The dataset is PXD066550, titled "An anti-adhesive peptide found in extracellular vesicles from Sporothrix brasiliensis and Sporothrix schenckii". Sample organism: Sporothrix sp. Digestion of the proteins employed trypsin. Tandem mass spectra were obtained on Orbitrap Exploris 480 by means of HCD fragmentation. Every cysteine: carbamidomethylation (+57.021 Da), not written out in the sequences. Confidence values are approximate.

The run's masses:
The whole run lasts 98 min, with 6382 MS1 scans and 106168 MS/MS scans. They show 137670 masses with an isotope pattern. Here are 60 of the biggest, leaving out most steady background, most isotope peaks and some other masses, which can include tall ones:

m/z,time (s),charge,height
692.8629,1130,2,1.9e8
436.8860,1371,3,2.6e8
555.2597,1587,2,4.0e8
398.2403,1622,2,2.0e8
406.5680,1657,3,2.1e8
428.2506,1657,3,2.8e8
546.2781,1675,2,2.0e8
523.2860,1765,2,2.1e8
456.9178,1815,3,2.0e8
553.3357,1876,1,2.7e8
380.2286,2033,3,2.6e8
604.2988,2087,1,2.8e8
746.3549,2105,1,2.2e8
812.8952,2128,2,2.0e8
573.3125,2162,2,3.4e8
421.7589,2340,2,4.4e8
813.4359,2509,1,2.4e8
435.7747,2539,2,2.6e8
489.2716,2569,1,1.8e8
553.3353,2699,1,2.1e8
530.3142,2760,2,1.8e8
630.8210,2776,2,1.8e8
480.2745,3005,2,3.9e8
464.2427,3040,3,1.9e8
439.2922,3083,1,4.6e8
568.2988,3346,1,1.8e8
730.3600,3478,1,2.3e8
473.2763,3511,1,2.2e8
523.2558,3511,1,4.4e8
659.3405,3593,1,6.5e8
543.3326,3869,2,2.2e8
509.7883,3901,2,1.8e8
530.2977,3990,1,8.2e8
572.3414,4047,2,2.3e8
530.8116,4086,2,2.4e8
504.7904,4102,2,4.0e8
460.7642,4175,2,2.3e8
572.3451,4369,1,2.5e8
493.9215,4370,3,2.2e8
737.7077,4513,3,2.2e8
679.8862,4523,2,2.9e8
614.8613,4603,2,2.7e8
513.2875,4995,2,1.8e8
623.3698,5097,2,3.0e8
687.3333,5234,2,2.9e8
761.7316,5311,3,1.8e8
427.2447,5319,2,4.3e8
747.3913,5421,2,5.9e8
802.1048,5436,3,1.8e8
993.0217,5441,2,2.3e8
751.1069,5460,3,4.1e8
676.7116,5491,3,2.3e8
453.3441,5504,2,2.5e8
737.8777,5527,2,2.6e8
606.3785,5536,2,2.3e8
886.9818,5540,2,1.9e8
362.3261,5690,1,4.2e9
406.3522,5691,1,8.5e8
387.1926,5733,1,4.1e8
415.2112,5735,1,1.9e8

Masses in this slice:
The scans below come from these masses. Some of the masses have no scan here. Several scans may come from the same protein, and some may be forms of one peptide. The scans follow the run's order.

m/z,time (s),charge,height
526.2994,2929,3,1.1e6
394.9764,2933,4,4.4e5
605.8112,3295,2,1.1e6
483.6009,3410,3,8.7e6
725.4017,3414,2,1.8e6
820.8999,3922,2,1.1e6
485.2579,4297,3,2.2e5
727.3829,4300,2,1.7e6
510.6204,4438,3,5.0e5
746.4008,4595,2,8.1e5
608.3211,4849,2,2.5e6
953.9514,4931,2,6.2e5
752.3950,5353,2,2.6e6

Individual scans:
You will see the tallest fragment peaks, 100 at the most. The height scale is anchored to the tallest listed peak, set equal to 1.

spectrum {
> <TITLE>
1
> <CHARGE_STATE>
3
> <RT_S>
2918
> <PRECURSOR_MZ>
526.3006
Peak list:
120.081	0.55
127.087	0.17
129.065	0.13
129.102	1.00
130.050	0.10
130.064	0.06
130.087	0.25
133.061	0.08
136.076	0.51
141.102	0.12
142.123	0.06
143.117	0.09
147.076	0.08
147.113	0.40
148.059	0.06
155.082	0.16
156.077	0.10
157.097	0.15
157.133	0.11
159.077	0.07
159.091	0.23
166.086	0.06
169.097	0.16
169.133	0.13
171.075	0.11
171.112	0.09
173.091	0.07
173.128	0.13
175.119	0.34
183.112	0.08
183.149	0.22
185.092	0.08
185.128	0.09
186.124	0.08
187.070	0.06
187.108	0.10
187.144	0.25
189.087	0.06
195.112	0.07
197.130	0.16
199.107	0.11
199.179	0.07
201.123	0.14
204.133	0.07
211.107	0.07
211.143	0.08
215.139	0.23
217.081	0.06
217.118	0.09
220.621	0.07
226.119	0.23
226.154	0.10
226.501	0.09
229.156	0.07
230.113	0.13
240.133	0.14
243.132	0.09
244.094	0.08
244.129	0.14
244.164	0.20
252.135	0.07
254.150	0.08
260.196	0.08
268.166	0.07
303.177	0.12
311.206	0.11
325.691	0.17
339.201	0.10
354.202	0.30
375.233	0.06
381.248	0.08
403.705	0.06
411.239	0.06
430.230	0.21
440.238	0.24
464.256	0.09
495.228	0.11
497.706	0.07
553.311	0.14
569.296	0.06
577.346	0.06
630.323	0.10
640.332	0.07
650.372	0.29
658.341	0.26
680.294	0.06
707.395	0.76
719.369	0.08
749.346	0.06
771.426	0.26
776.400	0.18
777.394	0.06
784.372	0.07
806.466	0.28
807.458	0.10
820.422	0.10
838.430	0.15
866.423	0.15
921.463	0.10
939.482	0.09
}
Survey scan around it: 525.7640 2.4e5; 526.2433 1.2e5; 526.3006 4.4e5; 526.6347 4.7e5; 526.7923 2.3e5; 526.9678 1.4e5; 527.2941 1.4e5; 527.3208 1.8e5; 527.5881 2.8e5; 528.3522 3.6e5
Assignments: 175.119 y1, 185.092 b3-H2O 2+, 220.621 y3 2+, 240.133 b2-H2O, 254.150 internal VGP, 268.166 internal GPI, 303.177 y2, 325.691 y5 2+, 354.202 y6 2+, 440.238 y3, 464.256 b9 2+, 569.296 b5-H2O, 640.332 b6-H2O, 650.372 y5, 658.341 b6, 707.395 y6, 771.426 b7, 806.466 y7
Peptide: KEEISALVGPIHQR
Match confidence: 0.99
From: Adenyl-nucleotide exchange factor sse1 (SSE1, A0ABP0B896, Sporothrix eucalyptigena)

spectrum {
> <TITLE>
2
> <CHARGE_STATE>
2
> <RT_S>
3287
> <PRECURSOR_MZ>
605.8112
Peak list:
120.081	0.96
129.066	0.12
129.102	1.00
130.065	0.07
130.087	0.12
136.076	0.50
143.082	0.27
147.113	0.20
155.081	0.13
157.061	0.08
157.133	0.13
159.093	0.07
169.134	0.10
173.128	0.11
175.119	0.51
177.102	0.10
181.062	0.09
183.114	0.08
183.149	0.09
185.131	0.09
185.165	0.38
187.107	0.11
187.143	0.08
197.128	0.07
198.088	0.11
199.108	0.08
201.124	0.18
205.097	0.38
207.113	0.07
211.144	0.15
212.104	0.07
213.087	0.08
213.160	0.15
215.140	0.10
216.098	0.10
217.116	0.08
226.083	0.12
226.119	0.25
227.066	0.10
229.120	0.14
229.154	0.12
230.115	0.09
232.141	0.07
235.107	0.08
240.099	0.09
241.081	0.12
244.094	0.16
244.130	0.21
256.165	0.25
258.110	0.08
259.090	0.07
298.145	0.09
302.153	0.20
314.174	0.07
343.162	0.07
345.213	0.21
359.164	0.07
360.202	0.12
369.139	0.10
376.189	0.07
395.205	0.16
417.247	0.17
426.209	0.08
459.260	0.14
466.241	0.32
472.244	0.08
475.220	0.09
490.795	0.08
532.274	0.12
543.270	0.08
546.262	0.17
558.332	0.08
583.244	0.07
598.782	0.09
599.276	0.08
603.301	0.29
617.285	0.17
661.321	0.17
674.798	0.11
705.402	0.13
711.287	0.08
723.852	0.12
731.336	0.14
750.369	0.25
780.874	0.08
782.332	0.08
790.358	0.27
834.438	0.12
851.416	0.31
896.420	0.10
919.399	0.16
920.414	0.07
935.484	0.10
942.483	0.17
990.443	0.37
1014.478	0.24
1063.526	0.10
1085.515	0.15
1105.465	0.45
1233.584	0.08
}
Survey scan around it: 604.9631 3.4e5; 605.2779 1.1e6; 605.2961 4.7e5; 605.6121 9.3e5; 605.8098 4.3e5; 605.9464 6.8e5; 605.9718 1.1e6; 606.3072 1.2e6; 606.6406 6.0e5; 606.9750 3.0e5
Assignments: no ion series assigned
Peptide: no confident match

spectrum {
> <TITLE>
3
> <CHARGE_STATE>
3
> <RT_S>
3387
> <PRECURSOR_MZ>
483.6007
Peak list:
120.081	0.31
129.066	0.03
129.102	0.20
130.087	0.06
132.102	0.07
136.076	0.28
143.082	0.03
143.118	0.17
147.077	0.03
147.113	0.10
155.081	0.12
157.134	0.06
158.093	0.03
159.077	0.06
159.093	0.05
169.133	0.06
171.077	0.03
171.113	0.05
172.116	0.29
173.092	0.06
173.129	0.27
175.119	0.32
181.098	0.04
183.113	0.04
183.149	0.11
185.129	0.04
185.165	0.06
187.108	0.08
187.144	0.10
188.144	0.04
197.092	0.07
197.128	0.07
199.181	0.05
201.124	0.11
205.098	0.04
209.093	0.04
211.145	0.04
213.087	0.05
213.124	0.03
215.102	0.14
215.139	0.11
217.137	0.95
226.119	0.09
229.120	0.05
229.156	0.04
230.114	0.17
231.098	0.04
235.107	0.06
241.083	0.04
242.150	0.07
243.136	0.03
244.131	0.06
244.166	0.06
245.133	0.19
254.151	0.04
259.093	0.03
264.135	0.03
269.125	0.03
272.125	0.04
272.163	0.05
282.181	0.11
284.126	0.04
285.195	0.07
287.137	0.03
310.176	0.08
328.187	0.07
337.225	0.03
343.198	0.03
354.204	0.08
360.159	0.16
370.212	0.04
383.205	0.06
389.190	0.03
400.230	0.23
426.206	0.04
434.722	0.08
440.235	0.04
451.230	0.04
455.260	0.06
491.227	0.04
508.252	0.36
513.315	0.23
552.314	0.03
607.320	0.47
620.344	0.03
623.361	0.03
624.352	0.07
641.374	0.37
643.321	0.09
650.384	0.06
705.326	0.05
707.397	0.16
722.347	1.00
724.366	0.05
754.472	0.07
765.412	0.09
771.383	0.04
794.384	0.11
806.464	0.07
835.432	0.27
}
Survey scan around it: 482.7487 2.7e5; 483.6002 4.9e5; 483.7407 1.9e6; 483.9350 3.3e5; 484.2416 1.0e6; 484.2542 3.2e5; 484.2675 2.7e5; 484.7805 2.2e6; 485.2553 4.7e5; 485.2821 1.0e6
Relative to scan 1, the neutral mass is about 128.10 Da lighter. Recurring here: scan 1's y1, y3, y5, y6, y6 2+ and y7. Moved by the same mass: that scan's b7 to 643.321 (b6 here).
Assignments: 158.093 y1-NH3, 175.119 y1, 231.098 a2, 241.083 b2-H2O, 259.093 b2, 354.204 y6 2+, 440.235 y3, 643.321 b6, 650.384 y5, 707.397 y6, 806.464 y7
Peptide: EEISALVGPIHQR
Match confidence: 0.90
From: Adenyl-nucleotide exchange factor sse1 (SSE1, A0ABP0B896, Sporothrix eucalyptigena)

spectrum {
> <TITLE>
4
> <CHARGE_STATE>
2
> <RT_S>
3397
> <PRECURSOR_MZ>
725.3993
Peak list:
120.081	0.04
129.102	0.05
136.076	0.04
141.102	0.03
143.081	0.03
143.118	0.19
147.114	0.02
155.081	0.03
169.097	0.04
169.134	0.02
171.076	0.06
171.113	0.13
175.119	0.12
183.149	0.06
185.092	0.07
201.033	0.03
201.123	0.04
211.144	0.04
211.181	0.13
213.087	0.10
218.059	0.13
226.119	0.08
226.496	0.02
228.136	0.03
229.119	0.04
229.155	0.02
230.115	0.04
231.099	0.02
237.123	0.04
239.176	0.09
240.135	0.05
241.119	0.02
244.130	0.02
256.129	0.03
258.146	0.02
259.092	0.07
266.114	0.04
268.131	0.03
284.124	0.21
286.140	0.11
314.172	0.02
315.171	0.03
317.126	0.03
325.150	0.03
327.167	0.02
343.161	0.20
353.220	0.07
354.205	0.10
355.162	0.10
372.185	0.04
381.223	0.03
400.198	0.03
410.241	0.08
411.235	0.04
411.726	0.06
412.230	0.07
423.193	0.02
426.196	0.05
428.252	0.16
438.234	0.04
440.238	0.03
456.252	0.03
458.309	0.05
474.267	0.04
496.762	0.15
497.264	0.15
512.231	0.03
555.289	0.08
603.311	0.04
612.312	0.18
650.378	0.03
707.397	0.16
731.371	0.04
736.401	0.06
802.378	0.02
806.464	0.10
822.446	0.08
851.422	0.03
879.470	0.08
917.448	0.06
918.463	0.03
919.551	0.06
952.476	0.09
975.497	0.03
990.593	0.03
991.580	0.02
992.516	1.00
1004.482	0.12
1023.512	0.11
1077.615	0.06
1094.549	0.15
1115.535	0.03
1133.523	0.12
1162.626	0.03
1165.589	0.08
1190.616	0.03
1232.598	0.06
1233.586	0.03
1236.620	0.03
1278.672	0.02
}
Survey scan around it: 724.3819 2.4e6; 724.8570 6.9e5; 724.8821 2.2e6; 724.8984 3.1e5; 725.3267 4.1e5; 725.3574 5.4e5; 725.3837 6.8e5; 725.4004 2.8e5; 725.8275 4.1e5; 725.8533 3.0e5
Assignments: 175.119 y1, 231.099 a2, 259.092 b2, 354.205 y6 2+, 440.238 y3, 512.231 b5-H2O, 650.378 y5, 707.397 y6, 806.464 y7, 919.551 y8, 990.593 y9, 1077.615 y10
Peptide: EEISALVGPIHQR selected as M+1
Match confidence: 0.90
From: Adenyl-nucleotide exchange factor sse1 (SSE1, A0ABP0B896, Sporothrix eucalyptigena)

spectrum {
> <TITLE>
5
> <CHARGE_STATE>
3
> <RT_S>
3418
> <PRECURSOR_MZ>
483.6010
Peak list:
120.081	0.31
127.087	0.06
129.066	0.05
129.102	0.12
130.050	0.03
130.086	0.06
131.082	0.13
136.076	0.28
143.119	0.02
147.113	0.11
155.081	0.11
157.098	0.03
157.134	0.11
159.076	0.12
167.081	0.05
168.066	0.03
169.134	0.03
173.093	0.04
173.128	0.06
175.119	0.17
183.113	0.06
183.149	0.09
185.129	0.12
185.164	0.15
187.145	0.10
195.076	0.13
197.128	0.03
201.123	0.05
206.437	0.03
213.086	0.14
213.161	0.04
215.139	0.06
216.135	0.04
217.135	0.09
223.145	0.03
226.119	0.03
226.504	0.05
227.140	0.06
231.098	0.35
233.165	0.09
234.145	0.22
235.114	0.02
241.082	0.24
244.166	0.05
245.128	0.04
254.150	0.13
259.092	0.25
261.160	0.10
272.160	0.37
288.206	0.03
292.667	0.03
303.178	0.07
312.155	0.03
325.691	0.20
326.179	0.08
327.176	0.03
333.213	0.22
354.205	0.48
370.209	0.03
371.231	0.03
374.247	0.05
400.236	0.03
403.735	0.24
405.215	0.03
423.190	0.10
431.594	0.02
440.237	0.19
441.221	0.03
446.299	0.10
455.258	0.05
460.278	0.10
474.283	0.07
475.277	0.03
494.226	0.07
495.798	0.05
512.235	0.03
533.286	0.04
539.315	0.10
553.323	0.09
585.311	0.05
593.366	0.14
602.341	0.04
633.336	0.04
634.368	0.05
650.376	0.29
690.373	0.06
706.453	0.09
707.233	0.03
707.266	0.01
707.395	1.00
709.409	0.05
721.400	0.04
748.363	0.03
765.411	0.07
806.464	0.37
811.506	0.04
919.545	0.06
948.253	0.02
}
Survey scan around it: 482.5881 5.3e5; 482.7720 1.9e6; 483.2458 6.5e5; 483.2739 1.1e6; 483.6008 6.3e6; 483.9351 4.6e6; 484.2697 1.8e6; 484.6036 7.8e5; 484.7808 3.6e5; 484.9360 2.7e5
The same precursor as scan 3. Shared peaks include that scan's b2, y1, y3, y5, y6, y6 2+ and y7.
Assignments: 127.087 internal GP-CO, 129.102 internal VG-CO, 131.082 internal SA-CO, 155.081 internal GP, 157.098 internal VG, 157.134 internal AL-CO, 159.076 internal SA, 173.128 internal IS-CO, 175.119 y1, 183.113 internal IS-H2O, 185.129 internal AL, 185.164 internal LV-CO, 201.123 internal IS, 213.161 internal LV, 231.098 a2, 241.082 b2-H2O, 254.150 internal VGP, 259.092 b2, 272.160 internal ISA, 303.178 y2, 325.691 y5 2+, 354.205 y6 2+, 371.231 internal SALV, 403.735 y7 2+, 440.237 y3, 460.278 y8 2+, 495.798 y9 2+, 512.235 b5-H2O, 539.315 y10 2+, 553.323 y4, 650.376 y5, 690.373 y6-NH3, 707.395 y6, 806.464 y7, 919.545 y8
Peptide: EEISALVGPIHQR
Match confidence: 0.99
From: Adenyl-nucleotide exchange factor sse1 (SSE1, A0ABP0B896, Sporothrix eucalyptigena)
Looks chimeric with: EELFIVSK [z=2] - 147.113 y1, 234.145 y2, 333.213 y3, 446.299 y4, 593.366 y5, 706.453 y6

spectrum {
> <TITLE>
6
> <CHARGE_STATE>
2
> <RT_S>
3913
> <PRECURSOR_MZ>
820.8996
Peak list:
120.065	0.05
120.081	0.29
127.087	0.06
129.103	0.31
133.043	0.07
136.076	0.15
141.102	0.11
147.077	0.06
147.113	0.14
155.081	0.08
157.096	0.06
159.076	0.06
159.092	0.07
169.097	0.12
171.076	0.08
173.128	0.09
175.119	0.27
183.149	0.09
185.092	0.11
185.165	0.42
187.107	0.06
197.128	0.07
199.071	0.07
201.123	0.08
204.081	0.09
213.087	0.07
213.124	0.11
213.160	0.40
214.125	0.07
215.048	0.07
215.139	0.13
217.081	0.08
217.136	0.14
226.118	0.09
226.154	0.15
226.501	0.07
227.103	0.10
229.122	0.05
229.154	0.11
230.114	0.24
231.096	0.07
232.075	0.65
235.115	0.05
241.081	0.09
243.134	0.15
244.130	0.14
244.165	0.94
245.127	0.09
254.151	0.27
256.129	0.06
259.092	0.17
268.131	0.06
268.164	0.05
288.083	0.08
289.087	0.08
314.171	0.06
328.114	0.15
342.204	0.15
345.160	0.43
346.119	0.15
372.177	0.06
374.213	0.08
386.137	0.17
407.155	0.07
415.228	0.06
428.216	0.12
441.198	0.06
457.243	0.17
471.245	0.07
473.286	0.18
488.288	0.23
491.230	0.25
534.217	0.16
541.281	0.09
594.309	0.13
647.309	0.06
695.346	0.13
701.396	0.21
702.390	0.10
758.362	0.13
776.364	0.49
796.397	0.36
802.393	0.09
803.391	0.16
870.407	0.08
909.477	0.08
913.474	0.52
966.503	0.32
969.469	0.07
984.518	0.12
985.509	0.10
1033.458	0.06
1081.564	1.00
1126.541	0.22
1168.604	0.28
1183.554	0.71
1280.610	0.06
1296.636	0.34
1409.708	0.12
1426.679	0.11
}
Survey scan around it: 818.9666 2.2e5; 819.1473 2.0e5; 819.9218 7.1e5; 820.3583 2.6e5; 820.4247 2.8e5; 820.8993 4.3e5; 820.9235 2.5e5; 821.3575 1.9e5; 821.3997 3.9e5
Assignments: 133.043 imm C(cam), 136.076 imm Y, 175.119 y1, 204.081 a2, 232.075 b2, 345.160 b3, 374.213 y4, 695.346 y7, 796.397 y8, 909.477 y9, 966.503 y10, 1126.541 y11, 1183.554 y12, 1296.636 y13
Peptide: ACLLGCGITTGYGAAR
Match confidence: 0.99
From: S-(hydroxymethyl)glutathione dehydrogenase (FDH1_1, A0ABP0AQ15, Sporothrix eucalyptigena)

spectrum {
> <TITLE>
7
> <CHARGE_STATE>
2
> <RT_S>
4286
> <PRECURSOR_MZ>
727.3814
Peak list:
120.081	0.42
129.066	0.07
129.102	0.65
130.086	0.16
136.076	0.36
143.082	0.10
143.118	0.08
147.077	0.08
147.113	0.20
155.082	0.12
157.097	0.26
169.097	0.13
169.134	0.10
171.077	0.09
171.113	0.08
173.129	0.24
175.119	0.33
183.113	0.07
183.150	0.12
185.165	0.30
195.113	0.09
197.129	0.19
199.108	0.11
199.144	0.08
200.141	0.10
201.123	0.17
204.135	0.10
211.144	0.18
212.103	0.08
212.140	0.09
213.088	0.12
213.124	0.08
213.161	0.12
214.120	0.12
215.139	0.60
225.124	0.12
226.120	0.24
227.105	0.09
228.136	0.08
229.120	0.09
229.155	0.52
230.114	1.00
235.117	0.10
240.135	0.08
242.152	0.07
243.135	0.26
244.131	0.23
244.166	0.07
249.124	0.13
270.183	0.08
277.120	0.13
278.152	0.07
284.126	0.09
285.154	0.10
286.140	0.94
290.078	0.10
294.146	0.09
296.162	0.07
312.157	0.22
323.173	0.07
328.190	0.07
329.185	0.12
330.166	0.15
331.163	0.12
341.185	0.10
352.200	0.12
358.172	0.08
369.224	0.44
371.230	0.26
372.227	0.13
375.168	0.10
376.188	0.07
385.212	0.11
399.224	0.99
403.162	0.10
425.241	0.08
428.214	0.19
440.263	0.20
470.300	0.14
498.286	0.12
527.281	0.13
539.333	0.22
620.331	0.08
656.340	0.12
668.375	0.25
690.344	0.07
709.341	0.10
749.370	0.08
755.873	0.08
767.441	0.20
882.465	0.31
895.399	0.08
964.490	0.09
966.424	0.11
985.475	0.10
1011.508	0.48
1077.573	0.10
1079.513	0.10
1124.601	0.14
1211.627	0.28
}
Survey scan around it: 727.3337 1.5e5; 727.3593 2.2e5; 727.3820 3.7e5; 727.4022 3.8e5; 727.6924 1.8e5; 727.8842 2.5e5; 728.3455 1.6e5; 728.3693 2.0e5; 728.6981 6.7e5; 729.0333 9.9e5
Assignments: 175.119 y1, 215.139 a2, 225.124 b2-H2O, 243.135 b2, 312.157 b3-H2O, 328.190 internal VEV, 330.166 b3, 352.200 y3-NH3, 369.224 y3, 399.224 internal VEVA, 425.241 b4-H2O, 440.263 y4, 539.333 y5, 668.375 y6, 767.441 y7, 882.465 y8, 1011.508 y9, 1124.601 y10, 1211.627 y11
Peptide: ELSIEDVEVAPPR
Match confidence: 0.99
From: a variant or close relative of S-(hydroxymethyl)glutathione dehydrogenase (FDH1_1, A0ABP0AQ15, Sporothrix eucalyptigena)

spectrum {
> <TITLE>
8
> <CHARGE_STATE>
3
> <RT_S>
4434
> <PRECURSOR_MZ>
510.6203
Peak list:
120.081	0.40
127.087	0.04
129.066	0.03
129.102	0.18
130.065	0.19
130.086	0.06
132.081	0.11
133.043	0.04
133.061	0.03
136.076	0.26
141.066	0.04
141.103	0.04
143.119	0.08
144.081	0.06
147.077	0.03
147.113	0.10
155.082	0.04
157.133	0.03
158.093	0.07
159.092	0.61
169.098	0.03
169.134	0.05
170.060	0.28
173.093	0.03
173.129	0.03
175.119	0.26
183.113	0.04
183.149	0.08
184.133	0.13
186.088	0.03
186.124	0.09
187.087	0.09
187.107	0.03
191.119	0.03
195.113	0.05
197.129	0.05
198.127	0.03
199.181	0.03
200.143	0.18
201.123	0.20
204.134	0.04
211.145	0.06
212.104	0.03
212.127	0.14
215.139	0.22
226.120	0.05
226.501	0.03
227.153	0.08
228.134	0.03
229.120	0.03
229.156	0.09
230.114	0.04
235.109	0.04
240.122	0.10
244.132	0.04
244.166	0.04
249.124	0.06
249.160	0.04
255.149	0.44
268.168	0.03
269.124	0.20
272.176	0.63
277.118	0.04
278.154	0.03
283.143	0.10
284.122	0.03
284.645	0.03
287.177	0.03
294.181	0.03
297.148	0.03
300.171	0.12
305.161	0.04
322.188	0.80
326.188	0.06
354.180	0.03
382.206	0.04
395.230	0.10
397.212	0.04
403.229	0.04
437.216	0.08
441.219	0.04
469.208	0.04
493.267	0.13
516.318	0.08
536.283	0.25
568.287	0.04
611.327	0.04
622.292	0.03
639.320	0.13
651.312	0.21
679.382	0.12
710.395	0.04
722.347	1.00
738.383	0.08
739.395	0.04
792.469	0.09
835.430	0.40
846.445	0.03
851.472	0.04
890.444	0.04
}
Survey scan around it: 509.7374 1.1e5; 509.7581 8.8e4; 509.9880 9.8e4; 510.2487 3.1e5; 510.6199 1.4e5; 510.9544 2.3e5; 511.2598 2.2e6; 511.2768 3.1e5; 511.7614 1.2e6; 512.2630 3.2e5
Assignments: 136.076 imm Y, 158.093 y1-NH3, 175.119 y1, 212.104 b4-NH3 2+, 284.645 b5 2+, 403.229 y3, 516.318 y4, 568.287 b5, 611.327 a6, 622.292 b6-NH3, 639.320 b6, 679.382 y5, 710.395 a7, 738.383 b7, 792.469 y6, 851.472 b8
Peptide: ARDPQAVIYLIDR
Match confidence: 0.90
From: ADF-H domain-containing protein (SEUCBS140593_008677, A0ABP0CRE4, Sporothrix eucalyptigena)
Looks chimeric with: WLADVDFR [z=2] - 300.171 b2, 322.188 y2, 437.216 y3, 536.283 y4, 651.312 y5, 722.347 y6, 835.430 y7

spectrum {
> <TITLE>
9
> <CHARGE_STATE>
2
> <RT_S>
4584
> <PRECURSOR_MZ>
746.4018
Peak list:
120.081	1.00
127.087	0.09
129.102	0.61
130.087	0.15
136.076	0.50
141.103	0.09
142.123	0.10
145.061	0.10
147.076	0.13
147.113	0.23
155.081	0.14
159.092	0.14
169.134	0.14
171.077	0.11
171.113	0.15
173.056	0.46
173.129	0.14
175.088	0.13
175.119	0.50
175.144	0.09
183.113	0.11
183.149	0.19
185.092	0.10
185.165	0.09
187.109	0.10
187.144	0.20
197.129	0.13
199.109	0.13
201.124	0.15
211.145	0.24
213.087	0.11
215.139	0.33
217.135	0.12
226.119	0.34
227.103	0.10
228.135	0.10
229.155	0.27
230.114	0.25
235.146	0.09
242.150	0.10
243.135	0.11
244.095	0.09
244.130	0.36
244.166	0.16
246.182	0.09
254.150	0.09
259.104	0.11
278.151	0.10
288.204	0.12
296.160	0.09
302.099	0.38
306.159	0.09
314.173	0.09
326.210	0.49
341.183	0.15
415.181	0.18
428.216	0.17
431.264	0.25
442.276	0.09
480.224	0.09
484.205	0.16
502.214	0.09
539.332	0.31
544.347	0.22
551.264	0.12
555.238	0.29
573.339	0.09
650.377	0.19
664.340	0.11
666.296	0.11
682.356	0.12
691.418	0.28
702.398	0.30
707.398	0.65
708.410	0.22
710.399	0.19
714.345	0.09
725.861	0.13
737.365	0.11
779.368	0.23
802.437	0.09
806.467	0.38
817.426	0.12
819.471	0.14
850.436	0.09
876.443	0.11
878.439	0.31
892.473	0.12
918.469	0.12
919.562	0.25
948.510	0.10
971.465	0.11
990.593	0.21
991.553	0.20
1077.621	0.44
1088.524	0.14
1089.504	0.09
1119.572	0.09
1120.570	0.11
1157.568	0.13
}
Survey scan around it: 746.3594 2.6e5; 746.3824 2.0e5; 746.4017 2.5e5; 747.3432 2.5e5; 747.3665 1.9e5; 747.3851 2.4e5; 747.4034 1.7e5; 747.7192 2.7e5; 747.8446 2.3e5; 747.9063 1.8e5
Against scan 5, the neutral mass is about 43.01 Da heavier. Recurring here: scan 5's y1, y5, y6, y7 and y8. Shifted by that mass: scan 5's b2 to 302.099.
Assignments: 145.061 a1, 173.056 b1, 175.119 y1, 254.150 internal VGP, 302.099 b2, 415.181 b3, 484.205 b4-H2O, 502.214 b4, 555.238 b5-H2O, 650.377 y5, 707.398 y6, 806.467 y7, 919.562 y8, 990.593 y9, 1077.621 y10
Peptide: [Carbamyl]-EEISALVGPIHQR
Match confidence: 0.90
From: Adenyl-nucleotide exchange factor sse1 (SSE1, A0ABP0B896, Sporothrix eucalyptigena)

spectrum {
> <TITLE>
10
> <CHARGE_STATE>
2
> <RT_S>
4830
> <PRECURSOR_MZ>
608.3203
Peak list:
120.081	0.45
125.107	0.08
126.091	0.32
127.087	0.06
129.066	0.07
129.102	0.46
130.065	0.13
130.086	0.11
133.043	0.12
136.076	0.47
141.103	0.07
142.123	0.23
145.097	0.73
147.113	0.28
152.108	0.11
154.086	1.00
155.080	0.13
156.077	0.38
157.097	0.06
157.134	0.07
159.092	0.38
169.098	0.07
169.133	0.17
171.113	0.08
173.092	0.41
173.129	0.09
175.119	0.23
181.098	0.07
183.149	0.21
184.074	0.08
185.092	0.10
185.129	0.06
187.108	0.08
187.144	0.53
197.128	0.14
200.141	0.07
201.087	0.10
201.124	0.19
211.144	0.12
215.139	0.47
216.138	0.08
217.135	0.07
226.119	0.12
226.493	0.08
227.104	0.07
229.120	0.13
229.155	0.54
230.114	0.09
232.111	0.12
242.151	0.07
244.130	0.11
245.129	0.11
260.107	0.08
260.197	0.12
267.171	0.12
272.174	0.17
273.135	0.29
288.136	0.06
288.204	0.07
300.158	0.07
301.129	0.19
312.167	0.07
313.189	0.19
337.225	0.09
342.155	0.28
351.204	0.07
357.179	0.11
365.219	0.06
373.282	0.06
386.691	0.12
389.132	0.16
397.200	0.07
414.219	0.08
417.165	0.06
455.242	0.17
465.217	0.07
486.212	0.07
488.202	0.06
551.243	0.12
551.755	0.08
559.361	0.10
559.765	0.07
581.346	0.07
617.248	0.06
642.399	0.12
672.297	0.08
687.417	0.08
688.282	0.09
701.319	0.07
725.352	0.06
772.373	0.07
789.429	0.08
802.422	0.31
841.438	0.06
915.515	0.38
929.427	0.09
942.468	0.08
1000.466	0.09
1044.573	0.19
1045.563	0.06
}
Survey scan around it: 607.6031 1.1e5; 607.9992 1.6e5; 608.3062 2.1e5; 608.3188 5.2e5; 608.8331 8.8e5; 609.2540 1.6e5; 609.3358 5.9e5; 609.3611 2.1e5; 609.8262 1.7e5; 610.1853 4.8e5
Assignments: 133.043 imm C(cam), 159.092 imm W, 175.119 y1, 272.174 y2, 273.135 a2, 301.129 b2, 313.189 y6-NH3 2+, 414.219 b3, 642.399 y6, 802.422 y7, 915.515 y8
Peptide: NWLCSVAIPR
Match confidence: 0.90
From: FZ domain-containing protein (SEUCBS140593_009343, A0ABP0CVN9, Sporothrix eucalyptigena)

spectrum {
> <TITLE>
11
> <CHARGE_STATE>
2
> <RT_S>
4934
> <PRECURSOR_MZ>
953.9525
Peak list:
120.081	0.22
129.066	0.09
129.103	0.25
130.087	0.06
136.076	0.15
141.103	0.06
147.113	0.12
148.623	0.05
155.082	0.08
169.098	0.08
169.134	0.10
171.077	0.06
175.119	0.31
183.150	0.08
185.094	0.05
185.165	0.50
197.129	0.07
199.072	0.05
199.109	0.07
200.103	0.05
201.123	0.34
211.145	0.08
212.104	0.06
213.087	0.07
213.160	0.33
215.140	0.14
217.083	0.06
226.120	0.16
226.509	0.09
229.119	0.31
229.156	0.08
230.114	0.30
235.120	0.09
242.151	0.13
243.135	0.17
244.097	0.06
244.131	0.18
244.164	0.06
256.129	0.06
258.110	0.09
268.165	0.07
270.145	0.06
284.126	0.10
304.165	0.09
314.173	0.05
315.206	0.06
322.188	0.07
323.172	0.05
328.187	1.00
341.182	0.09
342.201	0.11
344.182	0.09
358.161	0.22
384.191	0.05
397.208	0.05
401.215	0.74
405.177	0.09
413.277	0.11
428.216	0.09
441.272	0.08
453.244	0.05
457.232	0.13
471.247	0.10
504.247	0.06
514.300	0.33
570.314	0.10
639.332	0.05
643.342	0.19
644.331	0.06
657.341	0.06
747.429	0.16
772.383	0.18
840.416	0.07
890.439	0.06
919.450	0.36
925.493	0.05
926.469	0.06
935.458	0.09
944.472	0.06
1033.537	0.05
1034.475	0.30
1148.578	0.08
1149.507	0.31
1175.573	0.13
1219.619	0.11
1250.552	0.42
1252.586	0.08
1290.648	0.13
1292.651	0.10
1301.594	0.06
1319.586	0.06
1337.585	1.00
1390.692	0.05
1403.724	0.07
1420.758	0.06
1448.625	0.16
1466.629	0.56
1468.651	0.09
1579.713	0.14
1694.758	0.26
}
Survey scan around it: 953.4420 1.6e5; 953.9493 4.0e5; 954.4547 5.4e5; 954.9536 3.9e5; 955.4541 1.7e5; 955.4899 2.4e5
Assignments: 120.081 imm F, 175.119 y1, 183.150 internal LP-CO, 185.165 a2, 199.072 internal ES-H2O, 201.123 internal LD-CO, 211.145 internal LP, 213.160 b2, 215.140 internal IE-CO, 217.083 internal ES, 229.119 internal LD, 243.135 internal IE, 304.165 y2, 328.187 b3, 342.201 internal LDI, 358.161 internal DIE, 384.191 y3-NH3, 401.215 y3, 413.277 a4, 441.272 b4, 471.247 internal LDIE, 514.300 y4, 570.314 b5, 639.332 b6-H2O, 643.342 y5, 657.341 b6, 772.383 y6, 919.450 y7, 1034.475 y8, 1149.507 y9, 1250.552 y10, 1319.586 y11-H2O, 1337.585 y11, 1448.625 y12-H2O, 1466.629 y12, 1579.713 y13
Peptide: VLDIESTDDFEELPER
Match confidence: 0.99
From: ADF-H domain-containing protein (SEUCBS140593_008677, A0ABP0CRE4, Sporothrix eucalyptigena)

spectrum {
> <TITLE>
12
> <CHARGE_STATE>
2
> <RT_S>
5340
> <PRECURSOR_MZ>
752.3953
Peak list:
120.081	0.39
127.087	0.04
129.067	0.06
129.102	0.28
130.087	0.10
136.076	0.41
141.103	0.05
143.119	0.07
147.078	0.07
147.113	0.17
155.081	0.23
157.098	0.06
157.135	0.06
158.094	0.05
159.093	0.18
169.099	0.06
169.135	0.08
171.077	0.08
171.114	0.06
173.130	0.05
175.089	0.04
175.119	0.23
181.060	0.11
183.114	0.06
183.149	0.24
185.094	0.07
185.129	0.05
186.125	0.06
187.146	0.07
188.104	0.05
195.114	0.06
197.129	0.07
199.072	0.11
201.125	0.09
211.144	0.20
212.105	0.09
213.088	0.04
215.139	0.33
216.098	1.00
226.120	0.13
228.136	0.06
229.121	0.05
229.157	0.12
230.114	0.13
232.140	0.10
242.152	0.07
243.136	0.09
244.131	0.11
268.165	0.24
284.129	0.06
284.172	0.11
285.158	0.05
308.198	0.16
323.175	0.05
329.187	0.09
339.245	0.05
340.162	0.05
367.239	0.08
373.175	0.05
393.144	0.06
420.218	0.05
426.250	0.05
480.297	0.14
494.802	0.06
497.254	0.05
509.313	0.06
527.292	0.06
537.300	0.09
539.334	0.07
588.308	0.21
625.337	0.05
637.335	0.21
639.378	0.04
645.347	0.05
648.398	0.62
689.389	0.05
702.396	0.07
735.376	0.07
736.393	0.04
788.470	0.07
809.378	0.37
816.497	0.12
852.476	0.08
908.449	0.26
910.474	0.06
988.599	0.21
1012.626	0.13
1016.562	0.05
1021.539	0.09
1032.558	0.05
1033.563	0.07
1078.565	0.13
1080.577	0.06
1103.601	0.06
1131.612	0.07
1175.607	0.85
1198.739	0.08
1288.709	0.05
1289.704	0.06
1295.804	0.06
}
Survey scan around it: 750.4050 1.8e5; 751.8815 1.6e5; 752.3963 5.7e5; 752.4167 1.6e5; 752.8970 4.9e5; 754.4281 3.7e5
Assignments: 136.076 imm Y, 158.094 y1-NH3, 175.119 y1, 188.104 a2, 199.072 b2-NH3, 216.098 b2, 232.140 y2, 268.165 internal LPG, 329.187 b3, 588.308 y11 2+, 637.335 y5, 809.378 y7, 908.449 y8, 1021.539 y9, 1078.565 y10, 1175.607 y11, 1288.709 y12, 1289.704 y12 isotope
Peptide: SQLPGLVGDYLEGR
Match confidence: 0.99
From: S-(hydroxymethyl)glutathione dehydrogenase (FDH1_1, A0ABP0AQ15, Sporothrix eucalyptigena)

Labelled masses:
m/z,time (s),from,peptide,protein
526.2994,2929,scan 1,KEEISALVGPIHQR,SSE1
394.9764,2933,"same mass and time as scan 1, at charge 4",KEEISALVGPIHQR,SSE1
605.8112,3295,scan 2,unassigned,-
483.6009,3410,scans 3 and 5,EEISALVGPIHQR,SSE1
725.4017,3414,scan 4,EEISALVGPIHQR selected as M+1,SSE1
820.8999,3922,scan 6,ACLLGCGITTGYGAAR,S-(hydroxymethyl)glutathione dehydrogenase (A0ABP0AQ15)
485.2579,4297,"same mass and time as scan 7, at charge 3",ELSIEDVEVAPPR,a variant or close relative of S-(hydroxymethyl)glutathione dehydrogenase (A0ABP0AQ15)
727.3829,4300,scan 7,ELSIEDVEVAPPR,a variant or close relative of S-(hydroxymethyl)glutathione dehydrogenase (A0ABP0AQ15)
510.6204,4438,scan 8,ARDPQAVIYLIDR,ADF-H domain-containing protein (A0ABP0CRE4)
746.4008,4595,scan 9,[Carbamyl]-EEISALVGPIHQR,SSE1
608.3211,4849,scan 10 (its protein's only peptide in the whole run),NWLCSVAIPR,FZ domain-containing protein (A0ABP0CVN9) (rests on one peptide)
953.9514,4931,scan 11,VLDIESTDDFEELPER,ADF-H domain-containing protein (A0ABP0CRE4)
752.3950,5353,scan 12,SQLPGLVGDYLEGR,S-(hydroxymethyl)glutathione dehydrogenase (A0ABP0AQ15)

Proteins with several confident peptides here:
- Scans 1, 3, 4, 5 and 9: 2 peptides of Adenyl-nucleotide exchange factor sse1 (SSE1, A0ABP0B896, Sporothrix eucalyptigena). These scans cover residues 657-670 of its 731 residues.
- Scans 6, 7 and 12: 3 peptides of S-(hydroxymethyl)glutathione dehydrogenase (FDH1_1, A0ABP0AQ15, Sporothrix eucalyptigena) or of its close relatives.
- Scans 8 and 11: 2 peptides of ADF-H domain-containing protein (SEUCBS140593_008677, A0ABP0CRE4, Sporothrix eucalyptigena). These scans cover residues 28-40 and 123-138 of its 143 residues.